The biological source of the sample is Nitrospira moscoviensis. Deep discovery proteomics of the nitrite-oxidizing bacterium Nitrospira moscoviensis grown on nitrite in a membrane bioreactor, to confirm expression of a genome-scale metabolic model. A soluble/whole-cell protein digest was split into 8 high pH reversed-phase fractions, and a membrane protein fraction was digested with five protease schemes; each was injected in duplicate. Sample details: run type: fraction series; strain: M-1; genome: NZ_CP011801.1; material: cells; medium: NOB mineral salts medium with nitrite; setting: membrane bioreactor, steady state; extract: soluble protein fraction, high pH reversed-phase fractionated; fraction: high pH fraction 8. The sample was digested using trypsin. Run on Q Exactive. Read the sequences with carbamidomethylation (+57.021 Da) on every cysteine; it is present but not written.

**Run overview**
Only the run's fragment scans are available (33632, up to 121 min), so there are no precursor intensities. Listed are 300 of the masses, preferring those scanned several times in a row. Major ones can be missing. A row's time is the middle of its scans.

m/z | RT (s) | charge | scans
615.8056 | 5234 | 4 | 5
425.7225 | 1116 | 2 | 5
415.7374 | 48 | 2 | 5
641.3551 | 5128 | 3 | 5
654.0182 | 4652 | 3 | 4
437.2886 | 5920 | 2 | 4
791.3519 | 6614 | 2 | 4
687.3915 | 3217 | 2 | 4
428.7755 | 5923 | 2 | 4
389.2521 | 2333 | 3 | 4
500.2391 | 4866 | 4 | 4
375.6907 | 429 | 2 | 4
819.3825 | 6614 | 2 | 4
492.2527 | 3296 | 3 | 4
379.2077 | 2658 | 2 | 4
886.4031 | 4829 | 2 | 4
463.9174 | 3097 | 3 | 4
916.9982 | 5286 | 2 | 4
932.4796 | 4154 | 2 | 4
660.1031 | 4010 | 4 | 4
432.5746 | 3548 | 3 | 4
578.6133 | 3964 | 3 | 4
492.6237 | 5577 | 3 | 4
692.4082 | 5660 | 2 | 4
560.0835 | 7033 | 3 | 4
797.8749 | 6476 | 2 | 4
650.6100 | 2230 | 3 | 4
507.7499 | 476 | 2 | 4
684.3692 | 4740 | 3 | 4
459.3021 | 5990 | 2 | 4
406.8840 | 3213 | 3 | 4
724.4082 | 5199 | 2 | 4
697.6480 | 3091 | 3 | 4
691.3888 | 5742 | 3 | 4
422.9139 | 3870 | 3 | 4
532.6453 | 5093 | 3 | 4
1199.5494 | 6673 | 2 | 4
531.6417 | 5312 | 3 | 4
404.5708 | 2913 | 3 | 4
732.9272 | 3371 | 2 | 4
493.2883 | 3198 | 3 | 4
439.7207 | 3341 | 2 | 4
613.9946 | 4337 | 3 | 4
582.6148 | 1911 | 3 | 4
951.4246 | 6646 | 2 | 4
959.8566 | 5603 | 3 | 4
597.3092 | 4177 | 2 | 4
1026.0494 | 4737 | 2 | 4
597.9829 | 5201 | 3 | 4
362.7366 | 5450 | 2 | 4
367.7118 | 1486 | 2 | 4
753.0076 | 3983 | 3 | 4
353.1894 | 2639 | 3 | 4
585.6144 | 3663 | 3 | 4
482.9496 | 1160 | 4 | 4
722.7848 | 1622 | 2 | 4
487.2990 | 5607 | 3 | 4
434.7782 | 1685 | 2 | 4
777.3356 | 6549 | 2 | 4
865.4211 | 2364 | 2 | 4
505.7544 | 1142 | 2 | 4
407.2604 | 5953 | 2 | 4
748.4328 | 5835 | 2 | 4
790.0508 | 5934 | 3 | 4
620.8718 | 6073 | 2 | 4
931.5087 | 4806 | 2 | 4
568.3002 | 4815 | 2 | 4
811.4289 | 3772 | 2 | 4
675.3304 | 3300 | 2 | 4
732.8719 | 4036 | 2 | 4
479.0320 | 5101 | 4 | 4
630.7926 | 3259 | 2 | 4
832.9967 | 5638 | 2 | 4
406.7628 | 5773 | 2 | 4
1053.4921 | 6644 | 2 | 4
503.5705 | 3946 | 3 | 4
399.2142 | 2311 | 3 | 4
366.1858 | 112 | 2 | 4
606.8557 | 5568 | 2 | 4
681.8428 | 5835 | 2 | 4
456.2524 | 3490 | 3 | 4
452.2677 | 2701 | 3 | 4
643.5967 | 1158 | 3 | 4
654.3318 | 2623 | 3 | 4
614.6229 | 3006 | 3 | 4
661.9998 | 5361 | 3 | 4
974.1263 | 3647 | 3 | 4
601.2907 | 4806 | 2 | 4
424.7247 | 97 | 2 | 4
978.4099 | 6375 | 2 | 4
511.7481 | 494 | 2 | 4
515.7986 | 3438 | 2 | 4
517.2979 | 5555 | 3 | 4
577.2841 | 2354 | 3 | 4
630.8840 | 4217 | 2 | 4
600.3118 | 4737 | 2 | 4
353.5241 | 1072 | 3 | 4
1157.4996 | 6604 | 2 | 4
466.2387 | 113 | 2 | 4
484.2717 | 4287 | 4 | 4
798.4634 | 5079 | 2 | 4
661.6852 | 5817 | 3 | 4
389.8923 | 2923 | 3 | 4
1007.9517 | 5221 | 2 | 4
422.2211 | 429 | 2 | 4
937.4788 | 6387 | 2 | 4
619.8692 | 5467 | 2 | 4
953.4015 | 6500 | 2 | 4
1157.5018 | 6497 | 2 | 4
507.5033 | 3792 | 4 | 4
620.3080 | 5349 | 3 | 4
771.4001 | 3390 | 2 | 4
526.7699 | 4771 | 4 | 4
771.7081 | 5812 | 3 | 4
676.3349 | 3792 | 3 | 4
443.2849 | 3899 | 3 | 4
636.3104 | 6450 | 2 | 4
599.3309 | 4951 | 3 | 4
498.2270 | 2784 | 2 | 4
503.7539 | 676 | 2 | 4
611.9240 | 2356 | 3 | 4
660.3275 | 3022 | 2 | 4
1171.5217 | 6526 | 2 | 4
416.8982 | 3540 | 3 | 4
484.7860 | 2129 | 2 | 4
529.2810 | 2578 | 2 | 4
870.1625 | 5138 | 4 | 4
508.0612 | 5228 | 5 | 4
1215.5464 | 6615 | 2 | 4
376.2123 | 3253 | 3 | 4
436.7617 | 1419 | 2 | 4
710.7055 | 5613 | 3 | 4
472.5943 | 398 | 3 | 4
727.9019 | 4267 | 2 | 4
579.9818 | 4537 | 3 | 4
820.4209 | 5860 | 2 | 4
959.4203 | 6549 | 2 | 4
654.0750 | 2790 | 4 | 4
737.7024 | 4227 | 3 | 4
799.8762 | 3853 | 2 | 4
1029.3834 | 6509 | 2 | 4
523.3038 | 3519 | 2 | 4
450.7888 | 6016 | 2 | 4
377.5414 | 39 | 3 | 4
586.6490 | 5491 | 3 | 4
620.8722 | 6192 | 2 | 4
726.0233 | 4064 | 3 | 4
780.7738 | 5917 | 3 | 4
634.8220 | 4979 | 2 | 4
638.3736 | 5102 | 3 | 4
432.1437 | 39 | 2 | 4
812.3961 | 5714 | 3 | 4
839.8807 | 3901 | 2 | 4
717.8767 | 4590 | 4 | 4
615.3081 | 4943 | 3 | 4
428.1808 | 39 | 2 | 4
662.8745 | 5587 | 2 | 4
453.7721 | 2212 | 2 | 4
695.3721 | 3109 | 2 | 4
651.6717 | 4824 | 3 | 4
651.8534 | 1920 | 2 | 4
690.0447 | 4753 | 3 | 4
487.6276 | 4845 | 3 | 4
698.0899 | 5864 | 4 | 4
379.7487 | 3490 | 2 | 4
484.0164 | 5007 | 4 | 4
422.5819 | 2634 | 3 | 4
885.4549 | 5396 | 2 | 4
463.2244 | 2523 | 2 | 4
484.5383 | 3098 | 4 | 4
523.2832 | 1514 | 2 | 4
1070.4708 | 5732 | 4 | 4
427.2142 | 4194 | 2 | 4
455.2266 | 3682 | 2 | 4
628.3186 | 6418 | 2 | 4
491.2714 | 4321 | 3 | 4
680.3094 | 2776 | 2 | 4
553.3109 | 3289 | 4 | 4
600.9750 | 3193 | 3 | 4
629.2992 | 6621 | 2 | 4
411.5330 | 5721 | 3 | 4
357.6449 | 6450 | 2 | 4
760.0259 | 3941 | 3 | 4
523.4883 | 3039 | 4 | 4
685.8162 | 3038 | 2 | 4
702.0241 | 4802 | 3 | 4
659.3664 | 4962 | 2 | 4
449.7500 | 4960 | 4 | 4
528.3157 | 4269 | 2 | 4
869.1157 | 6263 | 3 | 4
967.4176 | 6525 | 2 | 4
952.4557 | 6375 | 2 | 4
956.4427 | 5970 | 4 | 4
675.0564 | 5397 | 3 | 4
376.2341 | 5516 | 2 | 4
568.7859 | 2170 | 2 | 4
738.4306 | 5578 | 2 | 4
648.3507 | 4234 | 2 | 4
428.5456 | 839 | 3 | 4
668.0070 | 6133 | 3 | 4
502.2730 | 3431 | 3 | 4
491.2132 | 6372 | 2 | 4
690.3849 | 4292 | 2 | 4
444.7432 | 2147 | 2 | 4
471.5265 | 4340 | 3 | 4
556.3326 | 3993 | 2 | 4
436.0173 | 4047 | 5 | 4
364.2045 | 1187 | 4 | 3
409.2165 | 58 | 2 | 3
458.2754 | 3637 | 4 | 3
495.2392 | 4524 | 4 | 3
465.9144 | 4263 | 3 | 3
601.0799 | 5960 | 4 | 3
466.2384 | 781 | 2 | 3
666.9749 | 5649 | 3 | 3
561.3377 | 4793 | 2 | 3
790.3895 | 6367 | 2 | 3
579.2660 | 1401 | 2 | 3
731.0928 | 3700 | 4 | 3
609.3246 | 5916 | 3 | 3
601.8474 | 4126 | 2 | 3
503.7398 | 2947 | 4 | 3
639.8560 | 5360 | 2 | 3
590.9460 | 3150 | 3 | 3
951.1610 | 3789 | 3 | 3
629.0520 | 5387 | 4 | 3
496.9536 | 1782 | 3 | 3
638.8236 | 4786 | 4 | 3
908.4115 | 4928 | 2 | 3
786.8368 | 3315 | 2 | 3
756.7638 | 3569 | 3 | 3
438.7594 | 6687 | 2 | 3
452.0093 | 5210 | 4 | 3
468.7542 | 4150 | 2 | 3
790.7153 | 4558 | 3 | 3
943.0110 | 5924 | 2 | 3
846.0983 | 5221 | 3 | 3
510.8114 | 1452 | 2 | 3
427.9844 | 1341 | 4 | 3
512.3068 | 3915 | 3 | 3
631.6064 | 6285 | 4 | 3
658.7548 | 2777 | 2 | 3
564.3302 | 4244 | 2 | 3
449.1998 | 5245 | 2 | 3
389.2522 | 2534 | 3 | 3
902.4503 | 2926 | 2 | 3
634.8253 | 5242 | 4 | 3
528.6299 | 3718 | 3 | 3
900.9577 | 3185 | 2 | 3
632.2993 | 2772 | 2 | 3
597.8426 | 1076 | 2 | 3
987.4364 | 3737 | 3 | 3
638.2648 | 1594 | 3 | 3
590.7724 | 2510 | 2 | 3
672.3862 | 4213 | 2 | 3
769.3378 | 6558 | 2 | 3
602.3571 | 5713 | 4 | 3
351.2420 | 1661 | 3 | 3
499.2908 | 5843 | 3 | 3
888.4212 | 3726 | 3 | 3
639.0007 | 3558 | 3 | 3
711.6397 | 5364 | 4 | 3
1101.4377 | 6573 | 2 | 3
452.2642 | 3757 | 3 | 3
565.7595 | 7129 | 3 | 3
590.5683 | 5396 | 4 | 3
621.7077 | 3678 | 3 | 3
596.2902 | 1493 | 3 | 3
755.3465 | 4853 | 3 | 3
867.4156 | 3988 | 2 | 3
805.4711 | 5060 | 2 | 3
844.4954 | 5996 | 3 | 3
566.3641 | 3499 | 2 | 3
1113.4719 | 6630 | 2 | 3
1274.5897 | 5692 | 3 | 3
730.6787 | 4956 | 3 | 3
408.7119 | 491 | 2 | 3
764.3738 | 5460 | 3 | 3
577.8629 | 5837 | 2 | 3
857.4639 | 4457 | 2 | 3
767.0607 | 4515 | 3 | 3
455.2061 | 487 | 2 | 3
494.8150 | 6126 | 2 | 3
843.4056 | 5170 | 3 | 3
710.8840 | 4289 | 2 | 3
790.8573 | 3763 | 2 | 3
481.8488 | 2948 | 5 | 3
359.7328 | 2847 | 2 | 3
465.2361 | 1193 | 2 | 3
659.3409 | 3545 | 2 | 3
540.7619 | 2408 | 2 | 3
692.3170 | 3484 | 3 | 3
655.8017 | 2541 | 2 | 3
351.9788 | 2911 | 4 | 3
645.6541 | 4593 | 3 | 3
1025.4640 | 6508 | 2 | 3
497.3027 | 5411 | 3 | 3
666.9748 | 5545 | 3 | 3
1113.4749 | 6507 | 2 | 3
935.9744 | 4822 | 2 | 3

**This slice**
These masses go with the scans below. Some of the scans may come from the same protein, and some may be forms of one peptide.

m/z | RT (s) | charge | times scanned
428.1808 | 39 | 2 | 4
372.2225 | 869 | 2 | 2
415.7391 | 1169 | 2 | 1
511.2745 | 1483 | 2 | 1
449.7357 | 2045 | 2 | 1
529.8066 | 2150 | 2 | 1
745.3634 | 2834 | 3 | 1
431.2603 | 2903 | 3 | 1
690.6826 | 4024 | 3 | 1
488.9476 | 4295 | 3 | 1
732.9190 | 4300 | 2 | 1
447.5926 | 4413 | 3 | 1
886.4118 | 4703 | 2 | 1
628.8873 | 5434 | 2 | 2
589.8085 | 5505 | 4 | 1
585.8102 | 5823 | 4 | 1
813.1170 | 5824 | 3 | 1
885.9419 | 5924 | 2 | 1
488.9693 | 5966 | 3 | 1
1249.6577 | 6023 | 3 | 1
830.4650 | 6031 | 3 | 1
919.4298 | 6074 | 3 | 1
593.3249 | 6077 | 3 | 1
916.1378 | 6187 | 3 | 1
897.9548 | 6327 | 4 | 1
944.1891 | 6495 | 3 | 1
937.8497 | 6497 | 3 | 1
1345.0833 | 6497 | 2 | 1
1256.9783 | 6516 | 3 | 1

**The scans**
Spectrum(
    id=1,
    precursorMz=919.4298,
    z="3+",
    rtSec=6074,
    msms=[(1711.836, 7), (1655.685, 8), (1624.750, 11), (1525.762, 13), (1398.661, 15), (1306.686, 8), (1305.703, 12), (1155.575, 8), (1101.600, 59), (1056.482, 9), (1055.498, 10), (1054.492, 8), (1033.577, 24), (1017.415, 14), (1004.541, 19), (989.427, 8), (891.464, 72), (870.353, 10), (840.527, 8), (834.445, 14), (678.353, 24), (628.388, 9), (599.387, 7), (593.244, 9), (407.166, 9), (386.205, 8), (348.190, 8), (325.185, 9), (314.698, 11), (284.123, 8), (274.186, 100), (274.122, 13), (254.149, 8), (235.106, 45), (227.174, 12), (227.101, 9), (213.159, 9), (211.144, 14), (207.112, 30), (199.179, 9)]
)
Annotated peaks: 207.112 -> a2 | 211.144 -> int(PI) | 235.106 -> b2 | 274.122 -> int(LC) | 274.186 -> y2 | 325.185 -> int(PIGG) | 348.190 -> b3 | 407.166 -> int(PDGH) | 593.244 -> int(PDGHW) | 678.353 -> y6 | 834.445 -> y8 | 891.464 -> y9 | 1004.541 -> y10 | 1101.600 -> y11 | 1305.703 -> y13 | 1525.762 -> y15 | 1655.685 -> b14 | 1711.836 -> y16
Candidate sequences:
1. YALCMPDGHWGYGFPIGGVAAFDVR, probability 90%
Source protein: tRNA-splicing ligase RtcB (rtcB, A0A0K2GFB1)

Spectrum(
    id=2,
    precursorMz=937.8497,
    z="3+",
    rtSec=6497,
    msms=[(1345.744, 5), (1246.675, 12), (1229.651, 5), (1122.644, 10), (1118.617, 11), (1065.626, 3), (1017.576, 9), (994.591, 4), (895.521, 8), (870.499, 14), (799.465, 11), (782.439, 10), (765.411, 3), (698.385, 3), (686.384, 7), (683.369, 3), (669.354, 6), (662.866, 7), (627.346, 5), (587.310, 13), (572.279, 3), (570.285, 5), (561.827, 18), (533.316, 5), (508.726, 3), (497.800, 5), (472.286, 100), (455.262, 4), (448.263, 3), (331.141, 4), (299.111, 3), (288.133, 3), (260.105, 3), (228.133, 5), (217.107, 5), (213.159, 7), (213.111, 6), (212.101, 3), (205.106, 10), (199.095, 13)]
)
Annotated peaks: 213.159 -> b2 | 228.133 -> y4-NH3++ | 260.105 -> int(AGM) | 331.141 -> int(AGMA) | 455.262 -> y4-NH3 | 472.286 -> y4 | 570.285 -> y5-NH3 | 587.310 -> y5 | 669.354 -> b6 | 686.384 -> y6 | 765.411 -> b7-NH3 | 782.439 -> b7 | 799.465 -> y7 | 870.499 -> y8 | 895.521 -> b8 | 994.591 -> b9 | 1017.576 -> y9 | 1065.626 -> b10 | 1118.617 -> y10 | 1122.644 -> b11 | 1229.651 -> y11-NH3 | 1246.675 -> y11 | 1345.744 -> y12
Candidate sequences:
1. IVAQQELIVAGMAAAVQTFALVDPSLR, probability 99%
Source protein: Probable nicotinate-nucleotide pyrophosphorylase [carboxylating] (nadC, A0A0K2GD52)

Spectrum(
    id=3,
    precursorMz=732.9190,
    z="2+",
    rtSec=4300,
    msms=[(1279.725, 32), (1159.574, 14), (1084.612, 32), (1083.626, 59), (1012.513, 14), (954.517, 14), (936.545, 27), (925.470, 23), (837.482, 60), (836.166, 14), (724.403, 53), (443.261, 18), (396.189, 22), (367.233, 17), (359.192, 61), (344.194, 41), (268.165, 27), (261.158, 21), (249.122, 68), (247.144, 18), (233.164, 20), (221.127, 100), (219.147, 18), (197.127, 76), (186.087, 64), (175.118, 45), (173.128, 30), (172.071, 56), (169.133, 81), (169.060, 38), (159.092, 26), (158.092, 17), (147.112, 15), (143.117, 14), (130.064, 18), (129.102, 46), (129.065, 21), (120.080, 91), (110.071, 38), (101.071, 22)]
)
Annotated peaks: 101.071 -> imm Q | 110.071 -> imm H | 120.080 -> imm F | 158.092 -> a2 | 169.060 -> b2-NH3 | 175.118 -> y1 | 186.087 -> b2 | 344.194 -> int(PVF) | 443.261 -> int(PVFV) | 724.403 -> y6 | 837.482 -> y7 | 936.545 -> y8 | 1083.626 -> y9 | 1279.725 -> y11
Candidate sequences:
1. GQPVFVLGHLLER, probability 99%
Source protein: Uncharacterized protein (NITMOv2_2093, A0A0K2GC31)

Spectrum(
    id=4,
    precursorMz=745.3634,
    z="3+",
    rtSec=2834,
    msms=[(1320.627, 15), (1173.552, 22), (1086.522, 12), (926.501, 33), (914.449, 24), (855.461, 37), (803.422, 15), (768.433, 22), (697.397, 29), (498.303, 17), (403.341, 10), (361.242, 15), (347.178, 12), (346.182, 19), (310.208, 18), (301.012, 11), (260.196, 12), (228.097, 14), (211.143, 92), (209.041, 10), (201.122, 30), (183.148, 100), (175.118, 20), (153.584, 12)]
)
Annotated peaks: 183.148 -> a2 | 211.143 -> b2 | 260.196 -> y2 | 310.208 -> b3 | 361.242 -> y3 | 498.303 -> y4 | 697.397 -> y6 | 768.433 -> y7 | 855.461 -> y8 | 914.449 -> b10 | 926.501 -> y9 | 1086.522 -> y10 | 1173.552 -> y11 | 1320.627 -> y12
Candidate sequences:
1. PLVGTSSSGQFSCASAAQHTLK, probability 99%
Source protein: Uncharacterized protein (NITMOv2_2093, A0A0K2GC31)

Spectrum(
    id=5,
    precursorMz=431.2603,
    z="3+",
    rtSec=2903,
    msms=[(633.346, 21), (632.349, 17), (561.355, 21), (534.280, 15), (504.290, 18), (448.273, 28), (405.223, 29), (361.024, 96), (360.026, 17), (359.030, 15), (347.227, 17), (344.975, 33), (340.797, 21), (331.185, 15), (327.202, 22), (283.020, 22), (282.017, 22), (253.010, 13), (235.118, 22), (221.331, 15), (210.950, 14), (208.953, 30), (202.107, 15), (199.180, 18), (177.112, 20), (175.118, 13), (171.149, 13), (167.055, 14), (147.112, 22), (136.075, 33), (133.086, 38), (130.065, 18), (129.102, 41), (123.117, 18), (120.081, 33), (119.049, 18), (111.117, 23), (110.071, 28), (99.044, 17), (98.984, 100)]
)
Annotated peaks: 110.071 -> imm H | 129.102 -> y1-H2O | 147.112 -> y1 | 235.118 -> b2 | 347.227 -> y3 | 405.223 -> b4 | 448.273 -> y4 | 504.290 -> b5 | 561.355 -> y5 | 632.349 -> b7
Candidate sequences:
1. HPVAVAGVLTSLK, probability 99%
Source protein: GTP pyrophosphokinase (relA, A0A0K2GGB9)

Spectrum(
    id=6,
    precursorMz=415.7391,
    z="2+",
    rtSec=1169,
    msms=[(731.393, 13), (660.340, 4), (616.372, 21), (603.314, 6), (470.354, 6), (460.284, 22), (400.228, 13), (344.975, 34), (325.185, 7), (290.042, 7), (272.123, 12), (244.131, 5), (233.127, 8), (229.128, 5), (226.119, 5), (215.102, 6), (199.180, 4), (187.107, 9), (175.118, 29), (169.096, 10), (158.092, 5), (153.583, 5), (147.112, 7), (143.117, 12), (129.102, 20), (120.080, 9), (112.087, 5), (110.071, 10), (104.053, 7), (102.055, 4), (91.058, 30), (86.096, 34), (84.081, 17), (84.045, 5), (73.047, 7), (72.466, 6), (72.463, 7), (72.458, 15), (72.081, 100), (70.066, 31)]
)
Annotated peaks: 72.081 -> imm V | 86.096 -> imm L/I | 112.087 -> imm R-NH3 | 158.092 -> y1-NH3 | 175.118 -> y1 | 187.107 -> a2 | 215.102 -> b2 | 229.128 -> y2-NH3 | 244.131 -> a3 | 272.123 -> b3 | 460.284 -> y4 | 616.372 -> y6 | 731.393 -> y7
Candidate sequences:
1. VDGVITAR, probability 99%
Source protein: GTP pyrophosphokinase (relA, A0A0K2GGB9)

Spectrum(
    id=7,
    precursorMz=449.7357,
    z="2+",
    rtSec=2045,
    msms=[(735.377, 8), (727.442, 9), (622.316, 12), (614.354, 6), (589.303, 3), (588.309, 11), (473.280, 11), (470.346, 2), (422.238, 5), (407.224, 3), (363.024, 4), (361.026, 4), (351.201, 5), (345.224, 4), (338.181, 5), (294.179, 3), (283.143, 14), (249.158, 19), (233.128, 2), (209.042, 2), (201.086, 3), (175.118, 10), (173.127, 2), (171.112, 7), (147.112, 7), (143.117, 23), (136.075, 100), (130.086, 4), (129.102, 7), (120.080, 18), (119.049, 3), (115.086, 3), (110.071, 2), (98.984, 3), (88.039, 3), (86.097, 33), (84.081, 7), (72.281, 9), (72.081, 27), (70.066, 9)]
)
Annotated peaks: 84.081 -> imm K-NH3 | 86.097 -> imm L/I | 120.080 -> imm F | 129.102 -> y1-H2O | 130.086 -> y1-NH3 | 136.075 -> imm Y | 147.112 -> y1 | 201.086 -> int(AE) | 249.158 -> a2 | 294.179 -> y2 | 351.201 -> y3 | 422.238 -> y4 | 622.316 -> y6
Candidate sequences:
1. YLAEAGFK, probability 99%
Source protein: Radical SAM superfamily protein (NITMOv2_0499, A0A0K2G7N6)
Likely interfering peptide: YFDQGLR [z=2] - 175.118 -> y1 | 345.224 -> y3 | 473.280 -> y4 | 588.309 -> y5 | 735.377 -> y6

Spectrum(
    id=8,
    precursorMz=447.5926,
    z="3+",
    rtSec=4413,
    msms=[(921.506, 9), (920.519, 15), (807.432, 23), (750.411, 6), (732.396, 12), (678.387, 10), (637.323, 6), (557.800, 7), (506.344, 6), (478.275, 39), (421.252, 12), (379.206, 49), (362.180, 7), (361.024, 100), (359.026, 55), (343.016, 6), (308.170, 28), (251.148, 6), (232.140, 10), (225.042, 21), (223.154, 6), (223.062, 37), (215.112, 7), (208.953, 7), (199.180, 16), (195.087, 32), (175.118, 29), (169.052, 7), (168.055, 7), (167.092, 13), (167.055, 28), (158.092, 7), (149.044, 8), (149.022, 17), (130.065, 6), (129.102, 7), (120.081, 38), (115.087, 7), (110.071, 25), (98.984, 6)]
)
Annotated peaks: 110.071 -> imm H | 120.081 -> imm F | 158.092 -> y1-NH3 | 167.092 -> int(GH-CO) | 175.118 -> y1 | 195.087 -> int(GH) | 199.180 -> a2 | 215.112 -> y2-NH3 | 223.154 -> int(HI-CO) | 232.140 -> y2 | 251.148 -> int(HI) | 308.170 -> int(LGH) | 362.180 -> y3-NH3 | 379.206 -> y3 | 421.252 -> b4 | 478.275 -> y4 | 557.800 -> y10++ | 678.387 -> y6 | 732.396 -> b7-H2O | 750.411 -> b7 | 807.432 -> y7 | 920.519 -> y8
Candidate sequences:
1. LLGHIESIVFGR, probability 99%
Source protein: Putative N-acetyltransferase (NITMOv2_0525, A0A0K2G7M0)

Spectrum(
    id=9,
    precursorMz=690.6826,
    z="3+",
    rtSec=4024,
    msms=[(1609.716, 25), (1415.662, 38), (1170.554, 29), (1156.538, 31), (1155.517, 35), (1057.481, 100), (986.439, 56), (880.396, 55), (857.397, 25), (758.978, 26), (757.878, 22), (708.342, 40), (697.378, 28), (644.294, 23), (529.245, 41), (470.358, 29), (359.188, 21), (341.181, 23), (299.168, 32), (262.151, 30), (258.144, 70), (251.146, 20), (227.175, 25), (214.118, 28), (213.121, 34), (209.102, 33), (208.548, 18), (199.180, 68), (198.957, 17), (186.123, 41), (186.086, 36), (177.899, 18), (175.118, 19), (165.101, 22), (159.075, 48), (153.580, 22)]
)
Annotated peaks: 159.075 -> b2 | 175.118 -> y1 | 186.086 -> int(AN) | 186.123 -> int(NV-CO) | 209.102 -> int(HA) | 214.118 -> int(NV) | 258.144 -> b3 | 262.151 -> y2 | 299.168 -> int(LAN) | 359.188 -> int(SSAI) | 529.245 -> y9++ | 697.378 -> y6 | 708.342 -> y13++ | 757.878 -> y14++ | 857.397 -> y7 | 986.439 -> y8 | 1057.481 -> y9 | 1170.554 -> y10 | 1415.662 -> y13
Candidate sequences:
1. TGVLANVSSAIAECHANISR, probability 99%
Source protein: GTP pyrophosphokinase (relA, A0A0K2GGB9)

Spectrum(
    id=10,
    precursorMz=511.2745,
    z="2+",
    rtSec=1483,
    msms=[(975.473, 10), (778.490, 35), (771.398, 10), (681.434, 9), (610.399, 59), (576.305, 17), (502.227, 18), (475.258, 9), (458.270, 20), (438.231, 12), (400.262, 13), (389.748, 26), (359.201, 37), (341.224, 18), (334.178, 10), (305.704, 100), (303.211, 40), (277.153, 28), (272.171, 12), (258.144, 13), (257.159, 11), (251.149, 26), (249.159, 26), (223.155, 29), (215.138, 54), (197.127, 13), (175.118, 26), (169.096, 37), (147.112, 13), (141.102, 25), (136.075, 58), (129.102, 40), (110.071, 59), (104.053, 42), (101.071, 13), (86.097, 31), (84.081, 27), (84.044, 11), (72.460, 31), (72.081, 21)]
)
Annotated peaks: 84.044 -> imm Q-NH3 | 84.081 -> imm K-NH3 | 86.097 -> imm L/I | 101.071 -> imm Q | 110.071 -> imm H | 129.102 -> y1-H2O | 136.075 -> imm Y | 147.112 -> y1 | 223.155 -> a2 | 251.149 -> b2 | 257.159 -> y2-H2O | 258.144 -> y2-NH3 | 334.178 -> int(LYG) | 438.231 -> y3 | 771.398 -> y6
Candidate sequences:
1. HLYGIYQK, probability 90%
Source protein: GTP pyrophosphokinase (relA, A0A0K2GGB9)

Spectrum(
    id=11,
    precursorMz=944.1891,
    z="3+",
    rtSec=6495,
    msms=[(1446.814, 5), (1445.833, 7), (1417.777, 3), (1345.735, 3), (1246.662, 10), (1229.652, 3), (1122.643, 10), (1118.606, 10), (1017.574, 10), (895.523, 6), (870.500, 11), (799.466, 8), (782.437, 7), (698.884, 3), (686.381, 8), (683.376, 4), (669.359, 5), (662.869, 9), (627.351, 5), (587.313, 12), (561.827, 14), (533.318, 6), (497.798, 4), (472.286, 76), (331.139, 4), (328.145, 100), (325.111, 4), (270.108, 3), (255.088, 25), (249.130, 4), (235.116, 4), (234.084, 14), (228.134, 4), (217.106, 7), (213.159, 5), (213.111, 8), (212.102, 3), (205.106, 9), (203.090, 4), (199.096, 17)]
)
Annotated peaks: 213.159 -> b2 | 228.134 -> y4-NH3++ | 472.286 -> y4 | 587.313 -> y5 | 669.359 -> b6 | 686.381 -> y6 | 782.437 -> b7 | 799.466 -> y7 | 870.500 -> y8 | 895.523 -> b8 | 1017.574 -> y9 | 1118.606 -> y10 | 1122.643 -> b11 | 1229.652 -> y11-NH3 | 1246.662 -> y11 | 1345.735 -> y12
Candidate sequences:
1. IVAQQELIVAGM(ox)AAAVQTFALVDPSLR via the M+3 peak, probability 90%
Source protein: Probable nicotinate-nucleotide pyrophosphorylase [carboxylating] (nadC, A0A0K2GD52)

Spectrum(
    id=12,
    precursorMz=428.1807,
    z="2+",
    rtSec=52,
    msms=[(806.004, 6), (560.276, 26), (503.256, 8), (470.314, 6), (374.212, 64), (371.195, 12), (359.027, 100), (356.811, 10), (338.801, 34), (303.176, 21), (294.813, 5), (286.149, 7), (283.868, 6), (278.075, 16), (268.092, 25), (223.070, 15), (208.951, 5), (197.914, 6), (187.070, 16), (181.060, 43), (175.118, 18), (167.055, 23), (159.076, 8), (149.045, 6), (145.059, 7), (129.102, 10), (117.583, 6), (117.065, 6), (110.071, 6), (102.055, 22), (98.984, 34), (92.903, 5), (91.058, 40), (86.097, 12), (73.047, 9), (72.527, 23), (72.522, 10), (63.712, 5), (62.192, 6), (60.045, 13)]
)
Annotated peaks: no assignments
Candidate sequences: no confident match

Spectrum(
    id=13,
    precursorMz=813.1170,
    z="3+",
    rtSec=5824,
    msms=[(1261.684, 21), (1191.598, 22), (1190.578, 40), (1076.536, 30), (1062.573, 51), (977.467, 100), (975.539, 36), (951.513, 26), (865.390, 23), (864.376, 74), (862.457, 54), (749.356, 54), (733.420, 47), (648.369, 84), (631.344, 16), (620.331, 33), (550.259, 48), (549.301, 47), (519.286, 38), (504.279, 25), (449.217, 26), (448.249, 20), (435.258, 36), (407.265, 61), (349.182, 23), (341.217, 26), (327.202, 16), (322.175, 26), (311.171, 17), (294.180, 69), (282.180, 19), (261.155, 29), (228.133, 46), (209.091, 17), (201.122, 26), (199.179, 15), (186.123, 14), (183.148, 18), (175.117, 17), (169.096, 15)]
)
Annotated peaks: 175.117 -> y1 | 201.122 -> b2 | 311.171 -> int(APAA) | 327.202 -> int(AAAL) | 349.182 -> y3 | 448.249 -> y4 | 519.286 -> y5 | 620.331 -> y6 | 631.344 -> b14++ | 733.420 -> y7 | 862.457 -> y8 | 951.513 -> b10 | 975.539 -> y9 | 1062.573 -> y10 | 1261.684 -> b14
Candidate sequences:
1. ISIGALTHSAPAAALSLELTAVSSR via the M+1 peak, probability 99%
Source protein: Probable nicotinate-nucleotide pyrophosphorylase [carboxylating] (nadC, A0A0K2GD52)

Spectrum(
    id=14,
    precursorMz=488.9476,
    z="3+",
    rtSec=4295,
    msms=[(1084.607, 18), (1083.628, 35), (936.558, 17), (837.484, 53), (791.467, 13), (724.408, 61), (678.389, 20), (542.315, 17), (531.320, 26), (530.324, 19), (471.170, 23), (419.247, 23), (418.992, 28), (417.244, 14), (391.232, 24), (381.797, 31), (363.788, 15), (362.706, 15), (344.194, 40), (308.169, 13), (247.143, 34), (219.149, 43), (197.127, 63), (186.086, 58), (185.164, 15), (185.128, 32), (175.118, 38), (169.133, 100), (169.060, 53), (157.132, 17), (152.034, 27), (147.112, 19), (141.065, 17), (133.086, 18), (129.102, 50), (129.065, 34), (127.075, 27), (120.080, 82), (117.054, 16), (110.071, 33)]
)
Same neutral mass as scan 3, at another charge and at about the same time. Shared peaks include scan 3's b2, y1, y6, y7, y8 and y9.
Annotated peaks: 110.071 -> imm H | 120.080 -> imm F | 169.060 -> b2-NH3 | 169.133 -> int(PV-CO) | 175.118 -> y1 | 186.086 -> b2 | 197.127 -> int(PV) | 219.149 -> int(VF-CO) | 247.143 -> int(VF) | 308.169 -> int(LGH) | 344.194 -> int(PVF) | 362.706 -> y6++ | 417.244 -> y3 | 419.247 -> y7++ | 530.324 -> y4 | 542.315 -> y9++ | 724.408 -> y6 | 837.484 -> y7 | 936.558 -> y8 | 1083.628 -> y9
Candidate sequences:
1. GQPVFVLGHLLER, probability 99%
Source protein: Uncharacterized protein (NITMOv2_2093, A0A0K2GC31)

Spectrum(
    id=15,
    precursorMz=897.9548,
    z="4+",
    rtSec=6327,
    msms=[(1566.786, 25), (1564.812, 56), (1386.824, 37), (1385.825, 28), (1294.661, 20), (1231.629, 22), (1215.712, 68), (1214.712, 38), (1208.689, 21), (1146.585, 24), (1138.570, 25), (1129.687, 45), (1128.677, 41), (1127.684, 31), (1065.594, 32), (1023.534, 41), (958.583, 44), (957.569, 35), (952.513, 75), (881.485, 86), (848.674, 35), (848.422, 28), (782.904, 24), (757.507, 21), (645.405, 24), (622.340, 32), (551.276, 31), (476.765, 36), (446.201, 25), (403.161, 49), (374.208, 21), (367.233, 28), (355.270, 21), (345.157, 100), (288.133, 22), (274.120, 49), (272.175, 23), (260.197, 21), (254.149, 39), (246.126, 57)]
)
Annotated peaks: 274.120 -> int(MAA) | 345.157 -> b3 | 374.208 -> int(PLY) | 403.161 -> int(CLE) | 476.765 -> y10++ | 782.904 -> y16++ | 881.485 -> y9 | 952.513 -> y10 | 1065.594 -> y11 | 1564.812 -> y16
Candidate sequences:
1. LACLEWLDPLYVAGHWVPEMAALAGGHDVLGVK via the M+1 peak, probability 60%
Source protein: ABC-type transport system periplasmic binding protein (NITMOv2_1427, A0A0K2GAE3), if the peptide is right

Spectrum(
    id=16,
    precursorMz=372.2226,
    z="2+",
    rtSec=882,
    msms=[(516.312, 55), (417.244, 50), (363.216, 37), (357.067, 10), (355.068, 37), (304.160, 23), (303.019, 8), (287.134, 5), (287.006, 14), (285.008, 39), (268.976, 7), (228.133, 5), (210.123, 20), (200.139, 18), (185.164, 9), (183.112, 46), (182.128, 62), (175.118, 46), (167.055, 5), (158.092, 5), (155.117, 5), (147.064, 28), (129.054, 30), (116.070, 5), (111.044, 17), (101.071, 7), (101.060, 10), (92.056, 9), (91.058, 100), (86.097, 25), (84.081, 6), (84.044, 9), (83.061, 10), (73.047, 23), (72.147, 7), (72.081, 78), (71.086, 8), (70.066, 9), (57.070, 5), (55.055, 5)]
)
Annotated peaks: no assignments
Candidate sequences: no confident match

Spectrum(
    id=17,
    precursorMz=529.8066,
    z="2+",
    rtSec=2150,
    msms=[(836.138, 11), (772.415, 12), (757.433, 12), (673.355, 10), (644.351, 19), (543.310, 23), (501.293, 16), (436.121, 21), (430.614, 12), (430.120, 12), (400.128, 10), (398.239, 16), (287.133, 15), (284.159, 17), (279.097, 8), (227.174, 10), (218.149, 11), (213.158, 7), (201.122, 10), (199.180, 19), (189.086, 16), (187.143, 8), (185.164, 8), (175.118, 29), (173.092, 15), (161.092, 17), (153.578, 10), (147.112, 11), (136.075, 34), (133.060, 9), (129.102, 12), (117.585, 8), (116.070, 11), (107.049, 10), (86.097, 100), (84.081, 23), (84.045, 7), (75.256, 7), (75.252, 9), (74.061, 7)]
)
Annotated peaks: 74.061 -> a1 | 84.045 -> imm E-H2O | 84.081 -> imm K-NH3 | 86.097 -> imm L/I | 129.102 -> y1-H2O | 147.112 -> y1 | 161.092 -> a2 | 189.086 -> b2 | 201.122 -> y2-NH3 | 218.149 -> y2 | 284.159 -> b3-H2O | 543.310 -> y5 | 644.351 -> y6 | 757.433 -> y7
Candidate sequences:
1. TSLITPEVAK, probability 99%
Source protein: Radical SAM superfamily protein (NITMOv2_0499, A0A0K2G7N6)

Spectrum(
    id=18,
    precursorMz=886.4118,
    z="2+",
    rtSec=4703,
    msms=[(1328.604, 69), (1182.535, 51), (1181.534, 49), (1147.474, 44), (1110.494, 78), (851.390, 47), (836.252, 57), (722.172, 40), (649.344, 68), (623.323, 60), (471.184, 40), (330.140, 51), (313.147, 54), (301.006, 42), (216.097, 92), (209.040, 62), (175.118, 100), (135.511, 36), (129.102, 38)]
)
Annotated peaks: 175.118 -> y1 | 216.097 -> b2 | 330.140 -> b3 | 649.344 -> y6 | 851.390 -> y8 | 1110.494 -> y10 | 1181.534 -> y11 | 1182.535 -> y11 isotope | 1328.604 -> y12
Candidate sequences:
1. TNNLFACVSDFNAAAR via the M+1 peak, probability 99%
Source protein: Putative N-acetyltransferase (NITMOv2_0525, A0A0K2G7M0)

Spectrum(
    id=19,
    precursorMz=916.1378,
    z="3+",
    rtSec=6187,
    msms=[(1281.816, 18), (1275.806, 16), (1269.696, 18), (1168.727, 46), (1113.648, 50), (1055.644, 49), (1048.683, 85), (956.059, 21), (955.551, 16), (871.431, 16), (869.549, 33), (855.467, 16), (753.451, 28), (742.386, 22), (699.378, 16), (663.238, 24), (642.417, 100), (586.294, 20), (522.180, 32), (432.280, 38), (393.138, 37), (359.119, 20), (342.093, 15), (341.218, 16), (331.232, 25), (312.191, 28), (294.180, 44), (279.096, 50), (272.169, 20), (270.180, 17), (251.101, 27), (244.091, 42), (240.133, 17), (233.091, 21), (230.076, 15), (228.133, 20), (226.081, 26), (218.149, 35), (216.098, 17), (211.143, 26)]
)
Annotated peaks: 211.143 -> int(PL) | 216.098 -> int(NE-CO) | 218.149 -> y2 | 226.081 -> int(NE-H2O) | 228.133 -> int(VQ) | 230.076 -> int(DN) | 244.091 -> int(NE) | 251.101 -> a2 | 279.096 -> b2 | 294.180 -> int(PLT-H2O) | 312.191 -> int(PLT) | 331.232 -> y3 | 359.119 -> int(DNE) | 393.138 -> b3 | 432.280 -> y4 | 522.180 -> b4 | 642.417 -> y6 | 753.451 -> y7-NH3 | 869.549 -> y8 | 955.551 -> y18++ | 956.059 -> y18++ isotope | 1055.644 -> y10 | 1168.727 -> y11 | 1281.816 -> y12
Candidate sequences:
1. YDNEWEGVSFTHLLSVVQPLTLAK, probability 99%
Source protein: Putative oxidoreductase YuiH (yuiH, A0A0K2G938)

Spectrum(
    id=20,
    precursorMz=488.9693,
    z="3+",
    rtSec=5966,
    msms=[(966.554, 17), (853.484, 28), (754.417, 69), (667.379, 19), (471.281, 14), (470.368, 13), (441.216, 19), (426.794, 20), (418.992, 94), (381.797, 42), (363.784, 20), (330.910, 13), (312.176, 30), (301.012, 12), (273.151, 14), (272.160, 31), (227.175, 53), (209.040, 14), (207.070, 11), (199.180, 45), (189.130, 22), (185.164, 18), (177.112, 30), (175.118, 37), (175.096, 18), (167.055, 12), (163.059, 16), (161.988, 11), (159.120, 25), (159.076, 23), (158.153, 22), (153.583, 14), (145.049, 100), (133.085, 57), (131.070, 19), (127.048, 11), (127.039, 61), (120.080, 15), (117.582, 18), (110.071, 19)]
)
Annotated peaks: 110.071 -> imm H | 159.076 -> b2 | 175.118 -> y1 | 272.160 -> b3 | 312.176 -> y2 | 441.216 -> y3 | 667.379 -> y5 | 754.417 -> y6 | 853.484 -> y7
Candidate sequences:
1. TGILILVSLLEHR via the M+1 peak, probability 99%
Source protein: TPM domain-containing protein (NITMOv2_4638, A0A0K2GJI0)

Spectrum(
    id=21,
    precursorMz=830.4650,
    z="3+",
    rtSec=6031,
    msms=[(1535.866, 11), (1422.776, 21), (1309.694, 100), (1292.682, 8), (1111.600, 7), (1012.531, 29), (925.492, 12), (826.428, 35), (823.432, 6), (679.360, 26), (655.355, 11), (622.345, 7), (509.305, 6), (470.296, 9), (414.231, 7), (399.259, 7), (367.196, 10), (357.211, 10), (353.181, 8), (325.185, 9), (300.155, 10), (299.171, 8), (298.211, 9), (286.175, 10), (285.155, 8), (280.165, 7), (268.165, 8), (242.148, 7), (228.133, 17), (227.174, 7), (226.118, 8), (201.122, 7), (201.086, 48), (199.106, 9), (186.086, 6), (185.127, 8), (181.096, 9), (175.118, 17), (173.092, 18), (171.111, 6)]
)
Annotated peaks: 171.111 -> int(GL) | 173.092 -> a2 | 175.118 -> y1 | 181.096 -> int(PT-H2O) | 185.127 -> int(LA) | 186.086 -> int(QG) | 199.106 -> int(PT) | 201.086 -> b2 | 201.122 -> int(TV) | 227.174 -> int(IL) | 228.133 -> int(VQ) | 242.148 -> int(GLA) | 268.165 -> int(LAT-H2O) | 285.155 -> int(VQG) | 286.175 -> int(LAT) | 298.211 -> int(AIL) | 299.171 -> int(QGL) | 300.155 -> b3 | 357.211 -> int(LATA) | 399.259 -> int(TAIL) | 622.345 -> y6 | 655.355 -> y13++ | 679.360 -> y7 | 823.432 -> b9-H2O | 826.428 -> y8 | 925.492 -> y9 | 1012.531 -> y10 | 1111.600 -> y11 | 1292.682 -> y13-NH3 | 1309.694 -> y13 | 1422.776 -> y14 | 1535.866 -> y15
Candidate sequences:
1. AEVQGLATAILLPTVSVFGGPVGHR, probability 99%
Source protein: Bifunctional IPC transferase and DIPP synthase (NITMOv2_0605, A0A0K2G7U2)

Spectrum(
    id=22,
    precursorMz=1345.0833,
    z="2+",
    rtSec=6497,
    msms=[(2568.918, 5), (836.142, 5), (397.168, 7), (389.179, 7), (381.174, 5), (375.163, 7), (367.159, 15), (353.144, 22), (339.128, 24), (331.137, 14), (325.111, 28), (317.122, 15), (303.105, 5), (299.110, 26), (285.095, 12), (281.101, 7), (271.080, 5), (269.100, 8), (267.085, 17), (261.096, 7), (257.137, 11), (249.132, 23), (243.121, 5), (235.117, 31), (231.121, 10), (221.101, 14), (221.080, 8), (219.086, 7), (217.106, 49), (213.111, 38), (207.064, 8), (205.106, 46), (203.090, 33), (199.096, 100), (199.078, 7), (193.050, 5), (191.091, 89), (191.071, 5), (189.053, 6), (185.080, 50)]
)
Annotated peaks: no assignments
Candidate sequences: unassigned

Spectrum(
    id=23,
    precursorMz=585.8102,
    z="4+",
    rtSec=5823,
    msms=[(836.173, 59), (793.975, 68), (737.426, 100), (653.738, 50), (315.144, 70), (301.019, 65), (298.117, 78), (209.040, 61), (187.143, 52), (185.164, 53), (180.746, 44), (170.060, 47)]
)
Annotated peaks: 737.426 -> y13++ | 793.975 -> y14++
Candidate sequences:
1. MNCYALLGVIHSLWRPVPGR via the M+1 peak, probability 60%
Source protein: GTP pyrophosphokinase (relA, A0A0K2GGB9), if the peptide is right

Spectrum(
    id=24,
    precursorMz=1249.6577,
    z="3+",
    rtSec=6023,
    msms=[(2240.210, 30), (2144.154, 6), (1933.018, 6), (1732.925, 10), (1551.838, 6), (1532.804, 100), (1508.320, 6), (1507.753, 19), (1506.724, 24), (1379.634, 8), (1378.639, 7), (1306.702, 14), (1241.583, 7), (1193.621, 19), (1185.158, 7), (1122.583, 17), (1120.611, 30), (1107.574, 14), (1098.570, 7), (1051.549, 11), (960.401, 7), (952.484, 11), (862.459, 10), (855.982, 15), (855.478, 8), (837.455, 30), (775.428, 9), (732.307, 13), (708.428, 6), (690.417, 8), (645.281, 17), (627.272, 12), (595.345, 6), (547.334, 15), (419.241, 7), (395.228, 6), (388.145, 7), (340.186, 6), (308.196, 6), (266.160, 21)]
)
Annotated peaks: 266.160 -> int(HK) | 308.196 -> int(PPI) | 340.186 -> int(LPE) | 388.145 -> b4 | 395.228 -> int(PPIS) | 547.334 -> int(PAIHK) | 627.272 -> b6-H2O | 645.281 -> b6 | 732.307 -> b7 | 837.455 -> y6 | 952.484 -> y7 | 960.401 -> b9 | 1051.549 -> y8 | 1098.570 -> b21-H2O++ | 1107.574 -> b21++ | 1120.611 -> y20++ | 1122.583 -> y9 | 1193.621 -> y10 | 1241.583 -> b12 | 1306.702 -> y11 | 1378.639 -> b13 | 1379.634 -> b13 isotope | 1506.724 -> b14 | 1532.804 -> y13 | 1732.925 -> y15 | 1933.018 -> y17 | 2240.210 -> y20
Candidate sequences:
1. GTNDKESPMPAIHKPPISLSLPELAAVDTWLYVR via the M+1 peak, probability 90%
Source protein: Putative dihem cytochrome c (NITMOv2_3642, A0A0K2GGR8)

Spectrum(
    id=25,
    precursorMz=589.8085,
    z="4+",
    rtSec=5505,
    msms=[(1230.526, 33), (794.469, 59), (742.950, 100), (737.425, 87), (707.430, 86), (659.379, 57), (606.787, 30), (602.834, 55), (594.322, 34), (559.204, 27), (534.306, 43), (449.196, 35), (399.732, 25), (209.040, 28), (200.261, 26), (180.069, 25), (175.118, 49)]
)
Annotated peaks: 175.118 -> y1 | 534.306 -> y9++ | 594.322 -> y10-NH3++ | 602.834 -> y10++ | 659.379 -> y11++ | 737.425 -> y13++
Candidate sequences:
1. M(ox)NCYALLGVIHSLWRPVPGR via the M+1 peak, probability 90%
Source protein: GTP pyrophosphokinase (relA, A0A0K2GGB9)

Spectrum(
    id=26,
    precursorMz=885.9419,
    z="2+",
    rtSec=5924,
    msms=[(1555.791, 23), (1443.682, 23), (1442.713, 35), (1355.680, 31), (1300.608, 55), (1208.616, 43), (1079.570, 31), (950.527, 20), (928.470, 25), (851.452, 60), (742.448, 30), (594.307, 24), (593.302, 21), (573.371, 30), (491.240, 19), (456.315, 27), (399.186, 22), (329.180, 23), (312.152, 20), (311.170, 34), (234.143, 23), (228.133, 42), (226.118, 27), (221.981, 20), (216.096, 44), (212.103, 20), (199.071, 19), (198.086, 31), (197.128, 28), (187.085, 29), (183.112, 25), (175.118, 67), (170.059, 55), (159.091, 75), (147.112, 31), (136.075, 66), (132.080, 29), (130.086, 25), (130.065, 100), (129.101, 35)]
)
Annotated peaks: 136.075 -> imm Y | 175.118 -> y1 | 198.086 -> b2-H2O | 199.071 -> b2-NH3 | 216.096 -> b2 | 311.170 -> b3-H2O | 312.152 -> b3-NH3 | 329.180 -> b3 | 399.186 -> b4-NH3 | 573.371 -> y5 | 851.452 -> y7 | 950.527 -> y8 | 1079.570 -> y9 | 1208.616 -> y10 | 1355.680 -> y11 | 1442.713 -> y12 | 1555.791 -> y13
Candidate sequences:
1. QSISFEEVYDLTALR, probability 99%
Source protein: GTP pyrophosphokinase (relA, A0A0K2GGB9)

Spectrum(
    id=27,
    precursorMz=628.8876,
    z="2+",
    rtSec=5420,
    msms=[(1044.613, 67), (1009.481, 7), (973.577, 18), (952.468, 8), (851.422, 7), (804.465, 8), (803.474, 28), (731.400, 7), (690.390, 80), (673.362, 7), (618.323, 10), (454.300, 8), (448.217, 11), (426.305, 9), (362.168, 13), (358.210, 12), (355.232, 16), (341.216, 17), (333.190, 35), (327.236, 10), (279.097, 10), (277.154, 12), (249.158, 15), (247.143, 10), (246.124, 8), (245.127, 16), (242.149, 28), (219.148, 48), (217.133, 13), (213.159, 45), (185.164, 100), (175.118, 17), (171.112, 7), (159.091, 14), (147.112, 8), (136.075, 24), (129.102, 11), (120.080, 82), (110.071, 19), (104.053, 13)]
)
Annotated peaks: 120.080 -> imm F | 171.112 -> int(GL) | 175.118 -> y1 | 185.164 -> a2 | 213.159 -> b2 | 217.133 -> int(PF-CO) | 242.149 -> int(IAG) | 245.127 -> int(PF) | 333.190 -> y3 | 341.216 -> b4 | 355.232 -> int(IAGL) | 358.210 -> int(LPF) | 426.305 -> a5 | 454.300 -> b5 | 673.362 -> y6-NH3 | 690.390 -> y6 | 803.474 -> y7 | 973.577 -> y9 | 1044.613 -> y10
Candidate sequences:
1. VIAGLLPFLASR, probability 99%
Source protein: Pup deamidase/depupylase (dop, A0A0K2G8D5)

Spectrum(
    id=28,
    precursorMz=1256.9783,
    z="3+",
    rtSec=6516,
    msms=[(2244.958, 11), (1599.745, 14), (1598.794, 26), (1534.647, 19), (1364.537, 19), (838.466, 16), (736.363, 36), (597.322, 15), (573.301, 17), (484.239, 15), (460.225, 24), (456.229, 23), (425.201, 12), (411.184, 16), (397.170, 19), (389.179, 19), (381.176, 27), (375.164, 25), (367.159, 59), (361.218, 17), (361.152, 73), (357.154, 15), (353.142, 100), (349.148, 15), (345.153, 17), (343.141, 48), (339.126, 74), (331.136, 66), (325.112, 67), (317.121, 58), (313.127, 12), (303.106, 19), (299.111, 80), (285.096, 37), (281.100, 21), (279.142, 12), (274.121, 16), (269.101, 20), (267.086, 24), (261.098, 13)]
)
Annotated peaks: 274.121 -> b2 | 343.141 -> b3-H2O | 361.152 -> b3 | 361.218 -> y3 | 456.229 -> b4-H2O | 484.239 -> int(PGVTE) | 573.301 -> b5 | 597.322 -> int(PGVTEI) | 736.363 -> y6 | 1364.537 -> y11 | 1534.647 -> y13
Candidate sequences:
1. ICSLVPGVTEIVAALGLAEQLVGISHECDYPDSVR via the M+1 peak, probability 50%
2. ICSLVPGVTEIVAALGLAEQ(deam)LVGISHECDYPDSVR, probability 10%
Deamidation and a 13C precursor both add about 1 Da.
Source protein: ABC-type transport system periplasmic binding protein (NITMOv2_1427, A0A0K2GAE3), if the peptide is right

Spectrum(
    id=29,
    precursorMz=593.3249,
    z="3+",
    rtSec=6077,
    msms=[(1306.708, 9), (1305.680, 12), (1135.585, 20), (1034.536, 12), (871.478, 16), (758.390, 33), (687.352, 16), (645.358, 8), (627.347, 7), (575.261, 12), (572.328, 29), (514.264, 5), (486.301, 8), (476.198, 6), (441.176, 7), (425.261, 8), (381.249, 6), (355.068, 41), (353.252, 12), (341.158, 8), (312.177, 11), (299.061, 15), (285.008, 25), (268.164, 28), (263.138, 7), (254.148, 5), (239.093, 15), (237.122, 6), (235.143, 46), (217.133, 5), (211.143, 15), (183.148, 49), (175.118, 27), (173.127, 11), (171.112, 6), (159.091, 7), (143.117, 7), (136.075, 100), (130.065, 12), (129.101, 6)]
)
Annotated peaks: 136.075 -> imm Y | 143.117 -> int(IG-CO) | 171.112 -> int(IG) | 175.118 -> y1 | 183.148 -> int(PI-CO) | 211.143 -> int(PI) | 235.143 -> a2 | 263.138 -> b2 | 268.164 -> int(PIG) | 312.177 -> y2 | 381.249 -> int(PIGI) | 425.261 -> y3 | 572.328 -> y4 | 645.358 -> int(PIGITY) | 687.352 -> y5 | 758.390 -> y6 | 871.478 -> y7 | 1034.536 -> y8 | 1135.585 -> y9 | 1305.680 -> y11
Candidate sequences:
1. VYPIGITYLADFLHR, probability 99%
Source protein: Radical SAM superfamily protein (NITMOv2_0499, A0A0K2G7N6)

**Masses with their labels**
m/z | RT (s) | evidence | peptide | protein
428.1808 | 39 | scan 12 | unknown | -
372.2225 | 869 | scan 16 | unknown | -
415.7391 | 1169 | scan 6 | VDGVITAR | relA
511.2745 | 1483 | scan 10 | HLYGIYQK | relA
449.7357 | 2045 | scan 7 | YLAEAGFK | Radical SAM superfamily protein (A0A0K2G7N6)
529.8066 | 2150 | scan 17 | TSLITPEVAK | Radical SAM superfamily protein (A0A0K2G7N6)
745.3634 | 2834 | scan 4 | PLVGTSSSGQFSCASAAQHTLK | Uncharacterized protein (A0A0K2GC31)
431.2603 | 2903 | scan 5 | HPVAVAGVLTSLK | relA
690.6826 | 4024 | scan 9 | TGVLANVSSAIAECHANISR | relA
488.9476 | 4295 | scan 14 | GQPVFVLGHLLER | Uncharacterized protein (A0A0K2GC31)
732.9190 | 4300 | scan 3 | GQPVFVLGHLLER | Uncharacterized protein (A0A0K2GC31)
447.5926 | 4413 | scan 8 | LLGHIESIVFGR | Putative N-acetyltransferase (A0A0K2G7M0)
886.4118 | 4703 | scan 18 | TNNLFACVSDFNAAAR via the M+1 peak | Putative N-acetyltransferase (A0A0K2G7M0)
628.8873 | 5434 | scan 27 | VIAGLLPFLASR | dop
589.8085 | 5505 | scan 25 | M(ox)NCYALLGVIHSLWRPVPGR via the M+1 peak | relA
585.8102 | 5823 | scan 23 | MNCYALLGVIHSLWRPVPGR via the M+1 peak (uncertain) | relA, if the peptide is right
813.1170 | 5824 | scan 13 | ISIGALTHSAPAAALSLELTAVSSR via the M+1 peak | nadC
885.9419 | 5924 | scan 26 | QSISFEEVYDLTALR | relA
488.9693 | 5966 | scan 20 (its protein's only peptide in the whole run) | TGILILVSLLEHR via the M+1 peak | TPM domain-containing protein (A0A0K2GJI0) (rests on one peptide)
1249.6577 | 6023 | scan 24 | GTNDKESPMPAIHKPPISLSLPELAAVDTWLYVR via the M+1 peak | Putative dihem cytochrome c (A0A0K2GGR8)
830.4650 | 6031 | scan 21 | AEVQGLATAILLPTVSVFGGPVGHR | Bifunctional IPC transferase and DIPP synthase (A0A0K2G7U2)
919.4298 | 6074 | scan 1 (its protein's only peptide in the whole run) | YALCMPDGHWGYGFPIGGVAAFDVR | rtcB (rests on one peptide)
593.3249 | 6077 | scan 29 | VYPIGITYLADFLHR | Radical SAM superfamily protein (A0A0K2G7N6)
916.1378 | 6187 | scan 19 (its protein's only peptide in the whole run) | YDNEWEGVSFTHLLSVVQPLTLAK | yuiH (rests on one peptide)
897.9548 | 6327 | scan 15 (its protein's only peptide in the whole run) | LACLEWLDPLYVAGHWVPEMAALAGGHDVLGVK via the M+1 peak (uncertain) | ABC-type transport system periplasmic binding protein (A0A0K2GAE3), if the peptide is right (rests on one peptide)
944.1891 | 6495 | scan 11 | IVAQQELIVAGM(ox)AAAVQTFALVDPSLR via the M+3 peak | nadC
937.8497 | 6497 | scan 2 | IVAQQELIVAGMAAAVQTFALVDPSLR | nadC
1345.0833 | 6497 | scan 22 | unknown | -
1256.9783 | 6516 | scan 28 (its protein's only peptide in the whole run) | ICSLVPGVTEIVAALGLAEQLVGISHECDYPDSVR via the M+1 peak (only a guess) | ABC-type transport system periplasmic binding protein (A0A0K2GAE3), if the peptide is right (rests on one peptide)

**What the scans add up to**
- Scans 2, 11 and 13: 2 peptides of Probable nicotinate-nucleotide pyrophosphorylase [carboxylating] (nadC, A0A0K2GD52). These scans cover residues 42-68 and 264-288 of its 293 residues.
- Scans 3, 4 and 14: 2 peptides of Uncharacterized protein (NITMOv2_2093, A0A0K2GC31). These scans cover residues 2-23 and 31-43 of its 121 residues.
- Scans 5, 6, 9, 10, 25 and 26: 6 peptides of GTP pyrophosphokinase (relA, A0A0K2GGB9). These scans cover residues 53-65, 244-251, 255-269, 276-295, 656-675 and 710-717 of its 726 residues. Scan 23 may belong here too.
- Scans 7, 17 and 29: 3 peptides of Radical SAM superfamily protein (NITMOv2_0499, A0A0K2G7N6). These scans cover residues 14-28, 314-323 and 363-370 of its 542 residues.
- Scans 8 and 18: 2 peptides of Putative N-acetyltransferase (NITMOv2_0525, A0A0K2G7M0). These scans cover residues 93-120 of its 159 residues.